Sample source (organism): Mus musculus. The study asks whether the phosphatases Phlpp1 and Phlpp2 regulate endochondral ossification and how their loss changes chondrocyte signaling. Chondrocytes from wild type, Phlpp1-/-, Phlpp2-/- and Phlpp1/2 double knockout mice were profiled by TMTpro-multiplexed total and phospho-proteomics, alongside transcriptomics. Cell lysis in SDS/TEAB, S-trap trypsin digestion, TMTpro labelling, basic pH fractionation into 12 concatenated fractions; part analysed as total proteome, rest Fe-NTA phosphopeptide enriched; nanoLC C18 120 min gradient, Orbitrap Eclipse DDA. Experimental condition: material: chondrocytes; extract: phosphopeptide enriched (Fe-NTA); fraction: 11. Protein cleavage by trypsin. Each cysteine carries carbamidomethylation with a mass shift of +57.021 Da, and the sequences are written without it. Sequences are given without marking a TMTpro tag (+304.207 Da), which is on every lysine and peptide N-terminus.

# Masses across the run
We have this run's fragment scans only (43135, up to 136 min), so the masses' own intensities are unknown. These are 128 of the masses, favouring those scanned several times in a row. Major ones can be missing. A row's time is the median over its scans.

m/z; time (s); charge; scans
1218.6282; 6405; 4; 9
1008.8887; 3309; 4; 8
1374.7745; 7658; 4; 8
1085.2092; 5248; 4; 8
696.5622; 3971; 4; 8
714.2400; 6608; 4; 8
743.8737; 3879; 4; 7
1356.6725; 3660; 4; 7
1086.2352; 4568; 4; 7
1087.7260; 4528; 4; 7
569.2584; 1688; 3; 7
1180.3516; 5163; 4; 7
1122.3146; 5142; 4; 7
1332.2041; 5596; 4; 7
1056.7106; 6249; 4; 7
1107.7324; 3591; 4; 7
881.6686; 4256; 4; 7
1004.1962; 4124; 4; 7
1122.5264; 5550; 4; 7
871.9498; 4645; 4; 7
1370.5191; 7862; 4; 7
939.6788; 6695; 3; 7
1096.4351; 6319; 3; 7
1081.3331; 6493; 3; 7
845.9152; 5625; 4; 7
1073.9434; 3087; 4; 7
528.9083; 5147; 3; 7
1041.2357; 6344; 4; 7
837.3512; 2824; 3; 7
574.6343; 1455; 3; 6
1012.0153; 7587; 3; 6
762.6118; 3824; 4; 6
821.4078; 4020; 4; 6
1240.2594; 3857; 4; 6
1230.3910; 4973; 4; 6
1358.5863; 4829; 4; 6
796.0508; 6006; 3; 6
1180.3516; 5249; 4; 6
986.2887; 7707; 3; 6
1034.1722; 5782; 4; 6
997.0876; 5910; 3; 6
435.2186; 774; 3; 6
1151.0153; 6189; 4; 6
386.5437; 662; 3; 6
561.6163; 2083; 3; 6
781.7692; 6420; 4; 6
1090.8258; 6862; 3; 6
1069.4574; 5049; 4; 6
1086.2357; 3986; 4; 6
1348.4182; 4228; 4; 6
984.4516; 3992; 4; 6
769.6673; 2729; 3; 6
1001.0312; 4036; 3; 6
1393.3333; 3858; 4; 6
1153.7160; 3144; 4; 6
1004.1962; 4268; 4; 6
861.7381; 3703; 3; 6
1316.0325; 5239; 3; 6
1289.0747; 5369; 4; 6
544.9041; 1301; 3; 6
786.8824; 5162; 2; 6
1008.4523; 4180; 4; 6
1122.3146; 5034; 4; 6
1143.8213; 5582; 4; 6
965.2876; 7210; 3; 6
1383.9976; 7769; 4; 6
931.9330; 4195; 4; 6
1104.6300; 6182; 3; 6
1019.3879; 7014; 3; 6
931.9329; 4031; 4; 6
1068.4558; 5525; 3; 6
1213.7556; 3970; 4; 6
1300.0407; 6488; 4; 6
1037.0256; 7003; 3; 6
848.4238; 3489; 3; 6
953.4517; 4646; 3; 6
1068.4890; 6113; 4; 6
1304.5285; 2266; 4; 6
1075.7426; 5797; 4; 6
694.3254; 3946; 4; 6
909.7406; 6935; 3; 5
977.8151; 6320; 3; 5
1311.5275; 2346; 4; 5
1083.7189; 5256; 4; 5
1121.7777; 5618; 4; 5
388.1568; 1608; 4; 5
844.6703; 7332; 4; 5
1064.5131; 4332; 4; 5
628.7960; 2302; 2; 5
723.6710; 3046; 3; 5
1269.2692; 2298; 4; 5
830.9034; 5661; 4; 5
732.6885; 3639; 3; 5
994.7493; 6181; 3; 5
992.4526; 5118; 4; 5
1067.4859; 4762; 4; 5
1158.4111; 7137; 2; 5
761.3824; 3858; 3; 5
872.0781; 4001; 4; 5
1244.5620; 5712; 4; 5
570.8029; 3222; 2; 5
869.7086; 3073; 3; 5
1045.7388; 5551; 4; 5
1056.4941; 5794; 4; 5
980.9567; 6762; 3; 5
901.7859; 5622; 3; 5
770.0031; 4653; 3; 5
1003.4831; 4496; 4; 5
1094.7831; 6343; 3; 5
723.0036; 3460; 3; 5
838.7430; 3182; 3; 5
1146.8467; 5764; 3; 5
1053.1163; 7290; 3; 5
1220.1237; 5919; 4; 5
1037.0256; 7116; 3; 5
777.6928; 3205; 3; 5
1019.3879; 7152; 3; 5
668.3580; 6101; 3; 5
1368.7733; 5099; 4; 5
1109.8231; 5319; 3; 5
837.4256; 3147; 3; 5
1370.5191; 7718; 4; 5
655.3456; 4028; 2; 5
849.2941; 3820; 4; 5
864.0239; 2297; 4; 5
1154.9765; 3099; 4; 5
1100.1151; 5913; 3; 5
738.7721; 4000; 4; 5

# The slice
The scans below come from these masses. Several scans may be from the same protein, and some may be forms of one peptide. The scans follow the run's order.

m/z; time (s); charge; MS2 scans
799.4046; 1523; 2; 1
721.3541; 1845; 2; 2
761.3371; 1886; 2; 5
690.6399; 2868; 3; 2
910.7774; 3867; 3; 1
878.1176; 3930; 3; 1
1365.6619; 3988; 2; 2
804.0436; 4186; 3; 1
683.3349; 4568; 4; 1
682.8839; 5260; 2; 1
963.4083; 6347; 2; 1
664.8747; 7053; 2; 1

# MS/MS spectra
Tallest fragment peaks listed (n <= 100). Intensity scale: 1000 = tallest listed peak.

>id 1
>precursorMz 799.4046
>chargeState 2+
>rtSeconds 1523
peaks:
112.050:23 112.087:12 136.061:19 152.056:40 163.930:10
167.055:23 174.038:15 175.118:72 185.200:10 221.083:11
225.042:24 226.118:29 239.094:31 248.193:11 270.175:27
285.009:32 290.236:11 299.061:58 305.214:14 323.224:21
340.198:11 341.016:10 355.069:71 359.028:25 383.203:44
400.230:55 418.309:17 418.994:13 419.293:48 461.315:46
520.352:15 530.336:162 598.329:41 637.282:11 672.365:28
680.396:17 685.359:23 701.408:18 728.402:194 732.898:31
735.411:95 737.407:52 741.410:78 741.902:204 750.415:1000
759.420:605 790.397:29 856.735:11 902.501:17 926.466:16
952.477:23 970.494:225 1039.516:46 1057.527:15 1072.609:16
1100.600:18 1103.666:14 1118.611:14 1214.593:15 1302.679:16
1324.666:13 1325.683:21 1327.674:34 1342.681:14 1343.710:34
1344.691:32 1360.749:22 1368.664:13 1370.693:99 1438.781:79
Candidate sequences:
- RS(+79.97)PTSSPTPQR: 99%
Assigned peaks: 112.09 = imm(R-NH3); 175.12 = y1; 226.12 = internal PQ; 305.21 = cleaved tag; 383.20 = y3-NH3; 400.23 = y3; 461.32 = b1; 530.34 = b2-H3PO4; 598.33 = y5; 685.36 = y6; 750.42 = precursor-H3PO4++; 790.40 = precursor-H2O++; 902.50 = b6-H3PO4; 952.48 = y9-H2O; 970.49 = y9; 1039.52 = y10-H3PO4; 1100.60 = b8-H3PO4

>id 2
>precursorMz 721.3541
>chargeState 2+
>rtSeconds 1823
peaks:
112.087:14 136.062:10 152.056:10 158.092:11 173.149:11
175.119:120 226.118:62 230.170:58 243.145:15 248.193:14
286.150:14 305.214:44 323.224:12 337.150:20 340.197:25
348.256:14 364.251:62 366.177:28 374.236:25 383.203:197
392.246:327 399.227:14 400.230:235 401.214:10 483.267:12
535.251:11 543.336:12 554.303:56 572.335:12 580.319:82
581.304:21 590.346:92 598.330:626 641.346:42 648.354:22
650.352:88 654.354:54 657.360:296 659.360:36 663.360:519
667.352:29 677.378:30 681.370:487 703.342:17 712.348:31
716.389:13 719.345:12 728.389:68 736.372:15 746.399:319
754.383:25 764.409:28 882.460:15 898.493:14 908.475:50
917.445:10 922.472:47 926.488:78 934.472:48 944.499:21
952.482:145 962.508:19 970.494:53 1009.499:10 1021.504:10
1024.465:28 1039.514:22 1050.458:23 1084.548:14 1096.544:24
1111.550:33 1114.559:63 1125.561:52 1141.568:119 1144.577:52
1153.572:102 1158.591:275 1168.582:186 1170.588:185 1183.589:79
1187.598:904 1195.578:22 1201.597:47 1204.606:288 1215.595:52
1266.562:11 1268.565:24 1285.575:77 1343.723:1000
Relative to scan 1, the neutral mass is about 156.10 Da lighter. Shared peaks include that scan's y1, y3 and y5.
Candidate sequences:
- SPTSS(+79.97)PTPQR: 98%
Assigned peaks: 112.09 = imm(R-NH3); 158.09 = y1-NH3; 175.12 = y1; 286.15 = y2-NH3; 305.21 = cleaved tag; 364.25 = a1; 383.20 = y3-NH3; 392.25 = b1; 400.23 = y3; 483.27 = y4-H2O; 572.34 = b3-H2O; 580.32 = y5-H2O; 581.30 = y5-NH3; 590.35 = b3; 598.33 = y5; 667.35 = y6-H3PO4; 677.38 = b4; 712.35 = precursor-H2O++; 746.40 = b5-H3PO4; 754.38 = y7-H3PO4; 944.50 = b7-H3PO4; 952.48 = y9-H3PO4; 1024.47 = b7-H2O; 1050.46 = y9

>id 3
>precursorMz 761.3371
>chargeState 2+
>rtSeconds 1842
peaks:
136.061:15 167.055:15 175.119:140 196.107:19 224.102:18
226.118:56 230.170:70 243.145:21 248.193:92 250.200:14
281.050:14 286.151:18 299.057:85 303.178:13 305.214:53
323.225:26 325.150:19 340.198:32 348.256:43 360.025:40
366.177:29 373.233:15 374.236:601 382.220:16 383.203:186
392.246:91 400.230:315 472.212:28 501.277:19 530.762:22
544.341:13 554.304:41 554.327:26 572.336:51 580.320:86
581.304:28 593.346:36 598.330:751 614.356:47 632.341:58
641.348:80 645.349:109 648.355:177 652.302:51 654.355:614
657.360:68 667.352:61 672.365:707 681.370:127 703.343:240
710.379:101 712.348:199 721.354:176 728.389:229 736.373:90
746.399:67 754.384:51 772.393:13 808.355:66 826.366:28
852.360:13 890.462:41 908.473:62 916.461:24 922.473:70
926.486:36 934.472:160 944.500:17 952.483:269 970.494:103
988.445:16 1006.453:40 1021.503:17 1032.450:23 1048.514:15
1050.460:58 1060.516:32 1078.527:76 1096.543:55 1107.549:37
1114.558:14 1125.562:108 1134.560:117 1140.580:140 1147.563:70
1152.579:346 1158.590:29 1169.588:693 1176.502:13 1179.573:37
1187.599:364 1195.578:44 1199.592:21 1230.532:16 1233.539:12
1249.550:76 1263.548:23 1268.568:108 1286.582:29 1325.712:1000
Against scan 2, this peptide measures about 79.97 Da heavier. Shared peaks include that scan's y1, y3, y5 and y9. Shifted by that mass: scan 2's b1 to 472.21.
Candidate sequences:
- S(+79.97)PTSS(+79.97)PTPQR: 95%
Assigned peaks: 175.12 = y1; 286.15 = y2-NH3; 303.18 = y2; 305.21 = cleaved tag; 382.22 = y3-H2O; 383.20 = y3-NH3; 400.23 = y3; 472.21 = b1; 501.28 = y4; 572.34 = b3-H3PO4; 580.32 = y5-H2O; 581.30 = y5-NH3; 598.33 = y5; 652.30 = b3-H2O; 667.35 = y6-H3PO4; 712.35 = precursor-H3PO4++; 754.38 = y7-H3PO4; 826.37 = b5-H3PO4; 852.36 = y7; 952.48 = y9-H3PO4; 1032.45 = y9-H2O; 1050.46 = y9

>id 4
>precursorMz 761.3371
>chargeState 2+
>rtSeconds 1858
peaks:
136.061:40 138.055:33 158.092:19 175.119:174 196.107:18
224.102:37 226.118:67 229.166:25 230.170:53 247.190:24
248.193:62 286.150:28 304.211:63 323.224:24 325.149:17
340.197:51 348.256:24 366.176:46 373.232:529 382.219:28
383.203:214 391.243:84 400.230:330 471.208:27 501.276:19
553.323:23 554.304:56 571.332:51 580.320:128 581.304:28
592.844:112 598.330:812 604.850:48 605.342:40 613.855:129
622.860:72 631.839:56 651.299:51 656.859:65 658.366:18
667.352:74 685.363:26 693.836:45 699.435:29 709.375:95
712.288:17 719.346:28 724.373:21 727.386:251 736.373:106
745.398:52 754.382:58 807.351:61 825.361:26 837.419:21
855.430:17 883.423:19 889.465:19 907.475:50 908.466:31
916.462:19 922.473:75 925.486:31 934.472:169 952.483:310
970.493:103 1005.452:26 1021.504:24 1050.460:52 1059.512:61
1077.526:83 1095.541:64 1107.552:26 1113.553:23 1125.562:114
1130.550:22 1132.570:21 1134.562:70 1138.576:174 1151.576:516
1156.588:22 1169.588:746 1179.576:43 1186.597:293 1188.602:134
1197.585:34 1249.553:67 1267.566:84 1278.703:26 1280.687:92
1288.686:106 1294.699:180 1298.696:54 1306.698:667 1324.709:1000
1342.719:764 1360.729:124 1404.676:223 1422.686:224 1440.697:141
Same precursor as scan 3 and at about the same time. The peaks in common include that scan's y1, y3, y4, y5 and y9.
Candidate sequences:
- S(+79.97)PTSS(+79.97)PTPQR: 70%
- S(+79.97)PTS(+79.97)SPTPQR: 25%
Assigned peaks (first sequence): 158.09 = y1-NH3; 175.12 = y1; 286.15 = y2-NH3; 382.22 = y3-H2O; 383.20 = y3-NH3; 400.23 = y3; 501.28 = y4; 580.32 = y5-H2O; 581.30 = y5-NH3; 598.33 = y5; 667.35 = y6-H3PO4; 754.38 = y7-H3PO4; 855.43 = y8-H3PO4; 952.48 = y9-H3PO4; 1050.46 = y9

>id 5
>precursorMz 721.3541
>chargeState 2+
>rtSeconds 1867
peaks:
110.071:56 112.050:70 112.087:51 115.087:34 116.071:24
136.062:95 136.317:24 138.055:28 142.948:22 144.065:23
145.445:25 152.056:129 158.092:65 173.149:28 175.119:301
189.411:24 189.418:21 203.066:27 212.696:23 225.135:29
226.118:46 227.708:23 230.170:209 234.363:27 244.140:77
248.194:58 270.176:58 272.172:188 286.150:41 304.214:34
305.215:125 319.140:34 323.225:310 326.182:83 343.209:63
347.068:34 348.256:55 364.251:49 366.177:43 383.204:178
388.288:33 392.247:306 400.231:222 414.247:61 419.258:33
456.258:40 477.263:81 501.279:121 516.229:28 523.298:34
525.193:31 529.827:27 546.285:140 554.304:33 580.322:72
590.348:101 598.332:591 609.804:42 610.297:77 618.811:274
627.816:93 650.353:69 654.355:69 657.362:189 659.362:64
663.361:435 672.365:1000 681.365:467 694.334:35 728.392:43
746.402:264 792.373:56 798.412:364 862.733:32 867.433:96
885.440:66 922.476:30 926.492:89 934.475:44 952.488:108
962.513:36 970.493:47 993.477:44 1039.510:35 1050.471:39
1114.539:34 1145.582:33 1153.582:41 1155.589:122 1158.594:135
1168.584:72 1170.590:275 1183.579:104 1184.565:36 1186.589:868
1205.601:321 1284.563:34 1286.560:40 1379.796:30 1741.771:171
Same precursor as scan 2. Recurring here: scan 2's b1, b3, y1, y3, y5 and y9.
Candidate sequences:
- SPTSS(+79.97)PTPQR: 85%
- SPTS(+79.97)SPTPQR: 15%
Assigned peaks (first sequence): 112.09 = imm(R-NH3); 158.09 = y1-NH3; 175.12 = y1; 286.15 = y2-NH3; 305.22 = cleaved tag; 364.25 = a1; 383.20 = y3-NH3; 392.25 = b1; 400.23 = y3; 501.28 = y4; 580.32 = y5-H2O; 590.35 = b3; 598.33 = y5; 672.37 = precursor-H3PO4++; 746.40 = b5-H3PO4; 952.49 = y9-H3PO4; 1050.47 = y9

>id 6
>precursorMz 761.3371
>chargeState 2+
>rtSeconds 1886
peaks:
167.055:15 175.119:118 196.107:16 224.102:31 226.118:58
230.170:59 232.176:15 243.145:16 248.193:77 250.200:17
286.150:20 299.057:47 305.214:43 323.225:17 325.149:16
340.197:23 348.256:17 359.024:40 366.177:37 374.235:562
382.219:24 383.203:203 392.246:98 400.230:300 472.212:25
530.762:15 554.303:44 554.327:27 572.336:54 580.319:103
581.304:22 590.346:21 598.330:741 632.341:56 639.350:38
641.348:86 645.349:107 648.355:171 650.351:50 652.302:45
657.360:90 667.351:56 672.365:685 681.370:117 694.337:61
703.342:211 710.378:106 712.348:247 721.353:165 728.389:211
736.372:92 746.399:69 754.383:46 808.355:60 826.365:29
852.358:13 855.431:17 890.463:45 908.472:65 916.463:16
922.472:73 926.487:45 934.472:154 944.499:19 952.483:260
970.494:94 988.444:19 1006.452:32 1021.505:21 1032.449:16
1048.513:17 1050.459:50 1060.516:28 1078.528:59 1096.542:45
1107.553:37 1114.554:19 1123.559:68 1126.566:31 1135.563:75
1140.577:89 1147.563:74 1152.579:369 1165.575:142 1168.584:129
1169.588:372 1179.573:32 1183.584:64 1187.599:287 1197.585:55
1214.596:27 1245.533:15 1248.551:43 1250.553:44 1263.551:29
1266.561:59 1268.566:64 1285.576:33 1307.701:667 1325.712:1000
The same precursor as scan 3. Shared peaks include scan 3's b1, y1, y3, y5, y7 and y9.
Candidate sequences:
- S(+79.97)PTSS(+79.97)PTPQR: 95%
Assigned peaks: 175.12 = y1; 286.15 = y2-NH3; 305.21 = cleaved tag; 382.22 = y3-H2O; 383.20 = y3-NH3; 400.23 = y3; 472.21 = b1; 572.34 = b3-H3PO4; 580.32 = y5-H2O; 581.30 = y5-NH3; 598.33 = y5; 652.30 = b3-H2O; 667.35 = y6-H3PO4; 712.35 = precursor-H3PO4++; 754.38 = y7-H3PO4; 826.37 = b5-H3PO4; 852.36 = y7; 855.43 = y8-H3PO4; 952.48 = y9-H3PO4; 1032.45 = y9-H2O; 1050.46 = y9

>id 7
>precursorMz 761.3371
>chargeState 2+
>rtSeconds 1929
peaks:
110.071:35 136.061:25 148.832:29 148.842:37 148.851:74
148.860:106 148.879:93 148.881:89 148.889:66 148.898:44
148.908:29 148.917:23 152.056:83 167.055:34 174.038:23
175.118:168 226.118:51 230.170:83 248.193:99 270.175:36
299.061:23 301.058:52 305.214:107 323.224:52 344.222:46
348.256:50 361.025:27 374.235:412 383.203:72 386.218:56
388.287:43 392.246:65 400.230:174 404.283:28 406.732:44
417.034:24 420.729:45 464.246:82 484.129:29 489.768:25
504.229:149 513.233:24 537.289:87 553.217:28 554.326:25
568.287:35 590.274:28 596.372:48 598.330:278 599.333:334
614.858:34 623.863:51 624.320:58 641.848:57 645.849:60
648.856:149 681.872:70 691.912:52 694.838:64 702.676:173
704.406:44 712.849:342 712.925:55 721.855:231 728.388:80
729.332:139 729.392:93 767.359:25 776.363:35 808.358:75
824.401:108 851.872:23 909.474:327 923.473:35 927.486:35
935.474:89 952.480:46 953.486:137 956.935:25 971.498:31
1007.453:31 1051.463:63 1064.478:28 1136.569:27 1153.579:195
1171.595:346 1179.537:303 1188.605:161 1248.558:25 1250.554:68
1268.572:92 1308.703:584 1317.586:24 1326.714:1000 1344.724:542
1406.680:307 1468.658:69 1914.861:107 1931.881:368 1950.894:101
The same precursor as scan 3. Shared peaks include that scan's y1, y3 and y5.
Candidate sequences:
- S(+79.97)PTSS(+79.97)PTPQR: 55%
- S(+79.97)PTS(+79.97)SPTPQR: 15%
- S(+79.97)PT(+79.97)SSPTPQR: 10%
- anything else: 20%
Assigned peaks (first sequence): 175.12 = y1; 305.21 = cleaved tag; 383.20 = y3-NH3; 400.23 = y3; 598.33 = y5; 952.48 = y9-H3PO4

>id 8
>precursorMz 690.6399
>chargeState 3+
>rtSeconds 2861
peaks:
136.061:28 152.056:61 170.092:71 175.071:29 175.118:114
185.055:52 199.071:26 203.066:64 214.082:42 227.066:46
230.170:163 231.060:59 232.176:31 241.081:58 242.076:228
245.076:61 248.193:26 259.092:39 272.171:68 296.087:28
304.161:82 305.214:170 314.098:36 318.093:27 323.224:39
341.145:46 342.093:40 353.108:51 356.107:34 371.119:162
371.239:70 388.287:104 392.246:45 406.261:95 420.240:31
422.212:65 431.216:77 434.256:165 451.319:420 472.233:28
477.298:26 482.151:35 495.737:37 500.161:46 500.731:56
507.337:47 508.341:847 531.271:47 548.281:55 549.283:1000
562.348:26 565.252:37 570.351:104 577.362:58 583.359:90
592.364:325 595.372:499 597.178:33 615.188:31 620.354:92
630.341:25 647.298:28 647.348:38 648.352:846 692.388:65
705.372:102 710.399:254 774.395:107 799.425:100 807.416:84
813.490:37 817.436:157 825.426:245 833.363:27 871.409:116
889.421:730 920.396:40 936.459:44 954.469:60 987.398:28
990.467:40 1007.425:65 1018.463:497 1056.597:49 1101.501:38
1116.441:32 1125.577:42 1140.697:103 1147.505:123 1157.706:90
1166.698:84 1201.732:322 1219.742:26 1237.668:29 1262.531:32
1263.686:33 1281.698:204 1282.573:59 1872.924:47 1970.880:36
Candidate sequences:
- EDVGS(+79.97)DEEDDSGK: 99%
Assigned peaks: 175.07 = internal DS-CO; 185.06 = internal DS-H2O; 203.07 = internal DS; 227.07 = internal DE-H2O; 231.06 = internal DD; 241.08 = internal EE-H2O; 245.08 = internal DE; 259.09 = internal EE; 305.21 = cleaved tag; 318.09 = internal DDS; 406.26 = a1; 434.26 = b1; 451.32 = y1; 508.34 = y2; 531.27 = b2-H2O; 549.28 = b2; 577.36 = y3-H2O; 595.37 = y3; 620.35 = a3; 630.34 = b3-H2O; 648.35 = b3; 692.39 = y4-H2O; 705.37 = b4; 710.40 = y4; 774.40 = b5-H3PO4; 807.42 = y5-H2O; 825.43 = y5; 889.42 = b6-H3PO4; 936.46 = y6-H2O; 954.47 = y6; 987.40 = b6; 1018.46 = b7-H3PO4; 1116.44 = b7; 1147.51 = b8-H3PO4; 1262.53 = b9-H3PO4

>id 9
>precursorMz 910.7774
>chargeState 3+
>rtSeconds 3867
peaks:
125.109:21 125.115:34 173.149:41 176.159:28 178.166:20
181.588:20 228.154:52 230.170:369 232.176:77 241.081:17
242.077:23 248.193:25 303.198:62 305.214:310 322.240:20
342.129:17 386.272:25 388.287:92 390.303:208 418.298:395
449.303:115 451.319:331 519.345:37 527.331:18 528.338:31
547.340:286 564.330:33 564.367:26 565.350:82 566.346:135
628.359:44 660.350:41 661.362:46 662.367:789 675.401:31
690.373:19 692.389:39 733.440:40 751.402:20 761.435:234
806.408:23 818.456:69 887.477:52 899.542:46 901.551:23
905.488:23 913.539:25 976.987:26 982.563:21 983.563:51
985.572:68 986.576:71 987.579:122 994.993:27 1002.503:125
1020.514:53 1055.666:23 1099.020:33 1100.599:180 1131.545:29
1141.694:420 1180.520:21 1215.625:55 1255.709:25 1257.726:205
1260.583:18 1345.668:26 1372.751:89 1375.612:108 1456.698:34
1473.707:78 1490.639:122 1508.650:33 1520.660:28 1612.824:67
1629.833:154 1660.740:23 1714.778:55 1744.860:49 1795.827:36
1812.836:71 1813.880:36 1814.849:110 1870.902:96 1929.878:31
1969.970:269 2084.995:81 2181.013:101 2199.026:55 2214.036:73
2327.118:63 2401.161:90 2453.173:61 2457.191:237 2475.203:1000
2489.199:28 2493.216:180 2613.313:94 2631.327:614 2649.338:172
Candidate sequences:
- IEDVGS(+79.97)DEEDDSGKDK: 99%
Assigned peaks: 305.21 = cleaved tag; 390.30 = a1; 418.30 = b1; 451.32 = y1; 519.35 = a2; 528.34 = y4++; 547.34 = b2; 566.35 = y2; 662.37 = b3; 692.39 = internal DSGK; 733.44 = a4; 751.40 = y8++; 761.44 = b4; 818.46 = b5; 887.48 = b6-H3PO4; 1002.50 = b7-H3PO4; 1055.67 = y4; 1131.55 = b8-H3PO4; 1257.73 = y6; 1260.58 = b9-H3PO4; 1372.75 = y7; 1375.61 = b10-H3PO4; 1490.64 = b11-H3PO4; 1612.82 = y9-H2O

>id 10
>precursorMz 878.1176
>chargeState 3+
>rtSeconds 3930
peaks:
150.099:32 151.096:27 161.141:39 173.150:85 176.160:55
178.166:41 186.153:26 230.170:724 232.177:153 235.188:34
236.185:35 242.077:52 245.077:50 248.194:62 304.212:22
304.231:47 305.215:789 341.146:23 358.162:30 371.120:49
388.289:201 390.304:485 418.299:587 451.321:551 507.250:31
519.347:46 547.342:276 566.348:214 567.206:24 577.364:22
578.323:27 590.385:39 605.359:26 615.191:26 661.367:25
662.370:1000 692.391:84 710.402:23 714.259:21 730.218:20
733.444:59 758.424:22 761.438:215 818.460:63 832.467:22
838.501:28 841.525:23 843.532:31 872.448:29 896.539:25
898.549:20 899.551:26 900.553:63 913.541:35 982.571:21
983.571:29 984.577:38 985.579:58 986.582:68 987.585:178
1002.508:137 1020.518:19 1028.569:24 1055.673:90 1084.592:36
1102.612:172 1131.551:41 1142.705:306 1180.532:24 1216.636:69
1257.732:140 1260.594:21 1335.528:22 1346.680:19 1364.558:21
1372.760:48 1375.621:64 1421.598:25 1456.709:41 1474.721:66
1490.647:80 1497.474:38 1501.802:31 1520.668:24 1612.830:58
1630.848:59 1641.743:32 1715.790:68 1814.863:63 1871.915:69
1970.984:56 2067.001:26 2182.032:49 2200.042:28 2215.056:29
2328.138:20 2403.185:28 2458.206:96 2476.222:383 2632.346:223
Against scan 9, the neutral mass is about 97.98 Da lighter. Shared peaks include that scan's b3, b4, b5, y1, y2, y4, y6 and y7.
Candidate sequences:
- IEDVGS(-18.01)DEEDDSGKDK: 65%
- IEDVGSDE(-18.01)EDDSGKDK: 15%
- IEDVGSD(-18.01)EEDDSGKDK: 10%
Assigned peaks (first sequence): 242.08 = internal GS(-18.01)D; 245.08 = internal ED; 305.22 = cleaved tag; 341.15 = internal DVGS(-18.01); 371.12 = internal GS(-18.01)DE; 390.30 = a1; 418.30 = b1; 451.32 = y1; 519.35 = a2; 547.34 = b2; 566.35 = y2; 577.36 = internal SGK; 605.36 = internal GKD; 662.37 = b3; 692.39 = internal DSGK; 733.44 = a4; 761.44 = b4; 818.46 = b5; 872.45 = precursor-NH3+++; 1002.51 = b7; 1055.67 = y4; 1131.55 = b8; 1142.71 = y5; 1257.73 = y6; 1260.59 = b9; 1372.76 = y7; 1375.62 = b10; 1490.65 = b11; 1501.80 = y8; 1612.83 = y9-H2O; 1630.85 = y9; 1871.92 = y12; 1970.98 = y13; 2067.00 = b14; 2182.03 = b15; 2215.06 = y15; 2632.35 = precursor

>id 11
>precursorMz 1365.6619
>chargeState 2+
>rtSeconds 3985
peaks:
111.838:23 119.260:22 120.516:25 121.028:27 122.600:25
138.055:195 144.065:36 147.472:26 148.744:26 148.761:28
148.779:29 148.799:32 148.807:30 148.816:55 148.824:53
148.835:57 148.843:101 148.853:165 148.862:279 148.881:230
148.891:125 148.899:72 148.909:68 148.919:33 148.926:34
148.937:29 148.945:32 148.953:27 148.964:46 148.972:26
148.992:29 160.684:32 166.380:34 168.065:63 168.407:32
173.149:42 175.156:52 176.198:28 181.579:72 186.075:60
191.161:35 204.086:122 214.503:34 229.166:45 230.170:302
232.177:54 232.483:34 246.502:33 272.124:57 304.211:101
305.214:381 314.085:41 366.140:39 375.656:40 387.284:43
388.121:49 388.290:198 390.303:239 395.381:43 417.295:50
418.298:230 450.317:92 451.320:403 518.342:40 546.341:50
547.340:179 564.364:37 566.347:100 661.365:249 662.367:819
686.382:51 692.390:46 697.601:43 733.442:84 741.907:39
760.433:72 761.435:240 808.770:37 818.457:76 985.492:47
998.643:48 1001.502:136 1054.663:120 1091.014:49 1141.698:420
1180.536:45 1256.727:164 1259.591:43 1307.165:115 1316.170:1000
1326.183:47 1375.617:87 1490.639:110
The same neutral mass as scan 9, at another charge, but 2 min later. Recurring here: scan 9's b1, b2, b3, b4, b5, y1 and y2.
Candidate sequences:
- IEDVGS(+79.97)DEEDDSGKDK: 98%
Assigned peaks: 272.12 = internal DVG; 305.21 = cleaved tag; 390.30 = a1; 418.30 = b1; 451.32 = y1; 547.34 = b2; 566.35 = y2; 662.37 = b3; 692.39 = internal DSGK; 733.44 = a4; 761.44 = b4; 818.46 = b5; 998.64 = y3; 1375.62 = b10-H3PO4; 1490.64 = b11-H3PO4

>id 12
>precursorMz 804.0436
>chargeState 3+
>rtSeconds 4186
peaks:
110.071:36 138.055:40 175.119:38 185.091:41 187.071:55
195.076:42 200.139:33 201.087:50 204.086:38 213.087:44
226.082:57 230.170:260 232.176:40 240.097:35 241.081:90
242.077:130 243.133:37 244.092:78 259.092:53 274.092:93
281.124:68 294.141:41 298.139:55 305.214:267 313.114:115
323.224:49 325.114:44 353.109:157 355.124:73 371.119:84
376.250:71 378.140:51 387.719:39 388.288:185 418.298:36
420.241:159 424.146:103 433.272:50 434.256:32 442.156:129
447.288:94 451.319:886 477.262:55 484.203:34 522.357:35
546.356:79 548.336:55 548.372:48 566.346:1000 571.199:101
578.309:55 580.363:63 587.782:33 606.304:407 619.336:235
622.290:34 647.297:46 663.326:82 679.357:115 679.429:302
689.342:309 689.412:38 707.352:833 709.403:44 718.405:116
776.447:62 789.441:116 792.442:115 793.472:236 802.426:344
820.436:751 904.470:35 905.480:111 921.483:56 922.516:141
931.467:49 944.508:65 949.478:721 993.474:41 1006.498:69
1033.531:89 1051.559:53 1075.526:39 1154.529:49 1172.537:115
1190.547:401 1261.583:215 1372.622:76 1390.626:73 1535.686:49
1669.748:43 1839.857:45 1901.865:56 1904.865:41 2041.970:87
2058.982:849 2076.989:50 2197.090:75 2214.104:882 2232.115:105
Candidate sequences:
- DGETLEGS(+79.97)DAEENLDK: 99%
Assigned peaks: 187.07 = internal GE; 201.09 = internal AE; 226.08 = internal EN-H2O; 241.08 = internal EE-H2O; 243.13 = internal LE; 244.09 = internal EN; 259.09 = internal EE; 305.21 = cleaved tag; 420.24 = b1; 451.32 = y1; 477.26 = b2; 548.34 = y2-H2O; 566.35 = y2; 578.31 = a3; 606.30 = b3; 679.36 = a4; 679.43 = y3; 689.34 = b4-H2O; 707.35 = b4; 776.45 = y4-NH3; 792.44 = a5; 793.47 = y4; 802.43 = b5-H2O; 820.44 = b5; 905.48 = y5-NH3; 921.48 = a6; 922.52 = y5; 931.47 = b6-H2O; 949.48 = b6; 1006.50 = b7; 1051.56 = y6; 1075.53 = b8-H3PO4; 1190.55 = b9-H3PO4; 1261.58 = b10-H3PO4; 1390.63 = b11-H3PO4

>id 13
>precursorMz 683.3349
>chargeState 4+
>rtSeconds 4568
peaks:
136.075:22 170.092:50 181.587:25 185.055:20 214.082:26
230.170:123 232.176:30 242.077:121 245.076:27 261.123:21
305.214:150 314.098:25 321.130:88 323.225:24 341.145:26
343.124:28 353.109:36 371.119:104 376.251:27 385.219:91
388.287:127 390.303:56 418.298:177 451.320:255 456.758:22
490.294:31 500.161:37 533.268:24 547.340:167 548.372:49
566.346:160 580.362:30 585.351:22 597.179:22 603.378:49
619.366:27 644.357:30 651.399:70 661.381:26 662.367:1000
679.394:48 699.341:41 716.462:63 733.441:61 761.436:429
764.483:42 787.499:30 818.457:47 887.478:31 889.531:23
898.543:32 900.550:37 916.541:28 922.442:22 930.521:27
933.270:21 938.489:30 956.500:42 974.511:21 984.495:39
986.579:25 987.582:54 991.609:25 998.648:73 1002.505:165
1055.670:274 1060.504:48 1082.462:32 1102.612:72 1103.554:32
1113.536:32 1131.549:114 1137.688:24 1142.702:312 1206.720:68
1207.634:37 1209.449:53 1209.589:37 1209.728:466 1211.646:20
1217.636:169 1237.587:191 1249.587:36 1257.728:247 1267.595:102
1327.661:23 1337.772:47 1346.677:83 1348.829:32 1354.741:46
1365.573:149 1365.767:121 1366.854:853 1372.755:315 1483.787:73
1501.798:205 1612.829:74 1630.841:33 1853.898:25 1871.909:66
Same neutral mass as scan 9, at another charge, but 12 min later. The peaks in common include that scan's b3, b4, b5, y1, y2, y4, y6 and y7.
Candidate sequences:
- IEDVGS(+79.97)DEEDDSGKDK: 99%
Assigned peaks: 245.08 = internal ED; 305.21 = cleaved tag; 390.30 = a1; 418.30 = b1; 451.32 = y1; 547.34 = b2; 566.35 = y2; 644.36 = b3-H2O; 662.37 = b3; 733.44 = a4; 761.44 = b4; 818.46 = b5; 887.48 = b6-H3PO4; 998.65 = y3; 1002.51 = b7-H3PO4; 1055.67 = y4; 1082.46 = b7-H2O; 1131.55 = b8-H3PO4; 1142.70 = y5; 1257.73 = y6; 1354.74 = y7-H2O; 1372.76 = y7; 1483.79 = y8-H2O; 1501.80 = y8; 1612.83 = y9-H2O; 1630.84 = y9; 1871.91 = y12-H3PO4

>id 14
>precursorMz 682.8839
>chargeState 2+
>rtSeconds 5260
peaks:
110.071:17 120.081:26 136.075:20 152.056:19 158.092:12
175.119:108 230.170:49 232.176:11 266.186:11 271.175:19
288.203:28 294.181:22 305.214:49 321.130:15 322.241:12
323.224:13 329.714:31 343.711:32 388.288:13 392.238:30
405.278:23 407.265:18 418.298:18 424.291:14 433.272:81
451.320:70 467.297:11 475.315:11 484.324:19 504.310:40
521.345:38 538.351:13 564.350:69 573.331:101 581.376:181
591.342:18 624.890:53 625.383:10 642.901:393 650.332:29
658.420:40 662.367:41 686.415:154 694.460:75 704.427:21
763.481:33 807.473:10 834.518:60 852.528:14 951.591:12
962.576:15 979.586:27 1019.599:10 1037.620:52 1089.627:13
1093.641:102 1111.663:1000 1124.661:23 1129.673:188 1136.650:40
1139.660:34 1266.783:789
Candidate sequences:
- QAS(+79.97)LPPVLR: 99%
Assigned peaks: 158.09 = y1-NH3; 175.12 = y1; 271.18 = y2-NH3; 288.20 = y2; 294.18 = internal PPV; 305.21 = cleaved tag; 405.28 = a1; 407.27 = internal LPPV; 433.27 = b1; 467.30 = y4-NH3; 484.32 = y4; 504.31 = b2; 564.35 = y5-NH3; 573.33 = b3-H3PO4; 581.38 = y5; 686.42 = b4-H3PO4; 694.46 = y6; 763.48 = y7-H3PO4; 834.52 = y8-H3PO4; 979.59 = b7-H3PO4

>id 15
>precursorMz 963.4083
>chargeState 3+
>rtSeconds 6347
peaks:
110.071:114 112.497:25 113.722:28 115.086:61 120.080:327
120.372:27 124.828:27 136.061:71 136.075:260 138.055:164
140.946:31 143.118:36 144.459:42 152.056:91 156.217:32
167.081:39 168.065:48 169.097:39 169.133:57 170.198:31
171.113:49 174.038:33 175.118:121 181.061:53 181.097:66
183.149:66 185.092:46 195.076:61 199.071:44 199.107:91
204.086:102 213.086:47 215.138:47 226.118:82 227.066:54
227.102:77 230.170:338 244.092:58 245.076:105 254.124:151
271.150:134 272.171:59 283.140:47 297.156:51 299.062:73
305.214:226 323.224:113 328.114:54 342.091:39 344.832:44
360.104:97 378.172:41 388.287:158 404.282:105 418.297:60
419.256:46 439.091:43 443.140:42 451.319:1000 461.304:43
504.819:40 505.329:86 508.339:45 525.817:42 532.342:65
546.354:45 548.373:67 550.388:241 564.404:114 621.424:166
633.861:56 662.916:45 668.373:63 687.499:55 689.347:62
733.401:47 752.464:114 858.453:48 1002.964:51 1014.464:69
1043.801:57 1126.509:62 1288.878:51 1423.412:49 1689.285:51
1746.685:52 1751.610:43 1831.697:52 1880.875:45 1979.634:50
Candidate sequences: no reliable match

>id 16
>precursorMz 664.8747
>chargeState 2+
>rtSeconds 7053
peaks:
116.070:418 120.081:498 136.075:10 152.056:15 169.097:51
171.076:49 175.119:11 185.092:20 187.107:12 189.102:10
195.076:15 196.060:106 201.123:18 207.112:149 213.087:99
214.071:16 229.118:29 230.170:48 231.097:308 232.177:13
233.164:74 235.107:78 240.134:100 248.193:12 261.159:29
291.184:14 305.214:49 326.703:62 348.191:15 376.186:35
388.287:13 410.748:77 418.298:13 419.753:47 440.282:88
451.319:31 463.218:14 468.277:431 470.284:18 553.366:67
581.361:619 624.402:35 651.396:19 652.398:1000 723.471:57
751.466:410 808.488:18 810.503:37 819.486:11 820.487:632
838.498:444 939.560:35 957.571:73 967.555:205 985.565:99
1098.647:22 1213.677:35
Candidate sequences:
- YIAVSFIDP: 99%
Assigned peaks: 116.07 = y1; 120.08 = imm(F); 136.08 = imm(Y); 169.10 = internal VS-H2O; 187.11 = internal VS; 201.12 = internal ID-CO; 207.11 = internal SF-CO; 213.09 = y2-H2O; 229.12 = internal ID; 231.10 = y2; 233.16 = internal FI-CO; 235.11 = internal SF; 261.16 = internal FI; 305.21 = cleaved tag; 348.19 = internal SFI; 376.19 = internal FID; 440.28 = a1; 463.22 = internal SFID; 468.28 = b1; 553.37 = a2; 581.36 = b2; 624.40 = a3; 652.40 = b3; 723.47 = a4; 751.47 = b4; 810.50 = a5; 820.49 = b5-H2O; 838.50 = b5; 957.57 = a6; 967.56 = b6-H2O; 985.57 = b6; 1098.65 = b7; 1213.68 = b8

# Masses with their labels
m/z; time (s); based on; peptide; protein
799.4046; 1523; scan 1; RS(+79.97)PTSSPTPQR; Dnm1
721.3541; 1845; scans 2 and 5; SPTSS(+79.97)PTPQR; Dnm1
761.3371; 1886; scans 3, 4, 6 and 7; S(+79.97)PTSS(+79.97)PTPQR; Dnm1
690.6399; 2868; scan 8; EDVGS(+79.97)DEEDDSGK; Hsp90ab1
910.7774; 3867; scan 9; IEDVGS(+79.97)DEEDDSGKDK; Hsp90ab1
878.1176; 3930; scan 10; IEDVGS(-18.01)DEEDDSGKDK (site uncertain); Hsp90ab1
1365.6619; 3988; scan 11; IEDVGS(+79.97)DEEDDSGKDK; Hsp90ab1
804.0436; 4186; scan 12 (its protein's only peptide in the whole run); DGETLEGS(+79.97)DAEENLDK; Chd7 (rests on one peptide)
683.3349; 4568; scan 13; IEDVGS(+79.97)DEEDDSGKDK; Hsp90ab1
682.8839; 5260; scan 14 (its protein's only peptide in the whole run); QAS(+79.97)LPPVLR; Kmt5c (rests on one peptide)
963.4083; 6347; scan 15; unknown; -
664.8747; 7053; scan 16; YIAVSFIDP; Plod2

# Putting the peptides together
- Scans 1, 2, 3, 4, 5, 6 and 7: 2 peptides of Dynamin-1 (Dnm1, P39053). These scans cover residues 773-783 of its 867 residues.
- Scans 8, 9, 10, 11 and 13: 2 peptides of Heat shock protein HSP 90-beta (Hsp90ab1, P11499). These scans cover residues 250-265 of its 724 residues.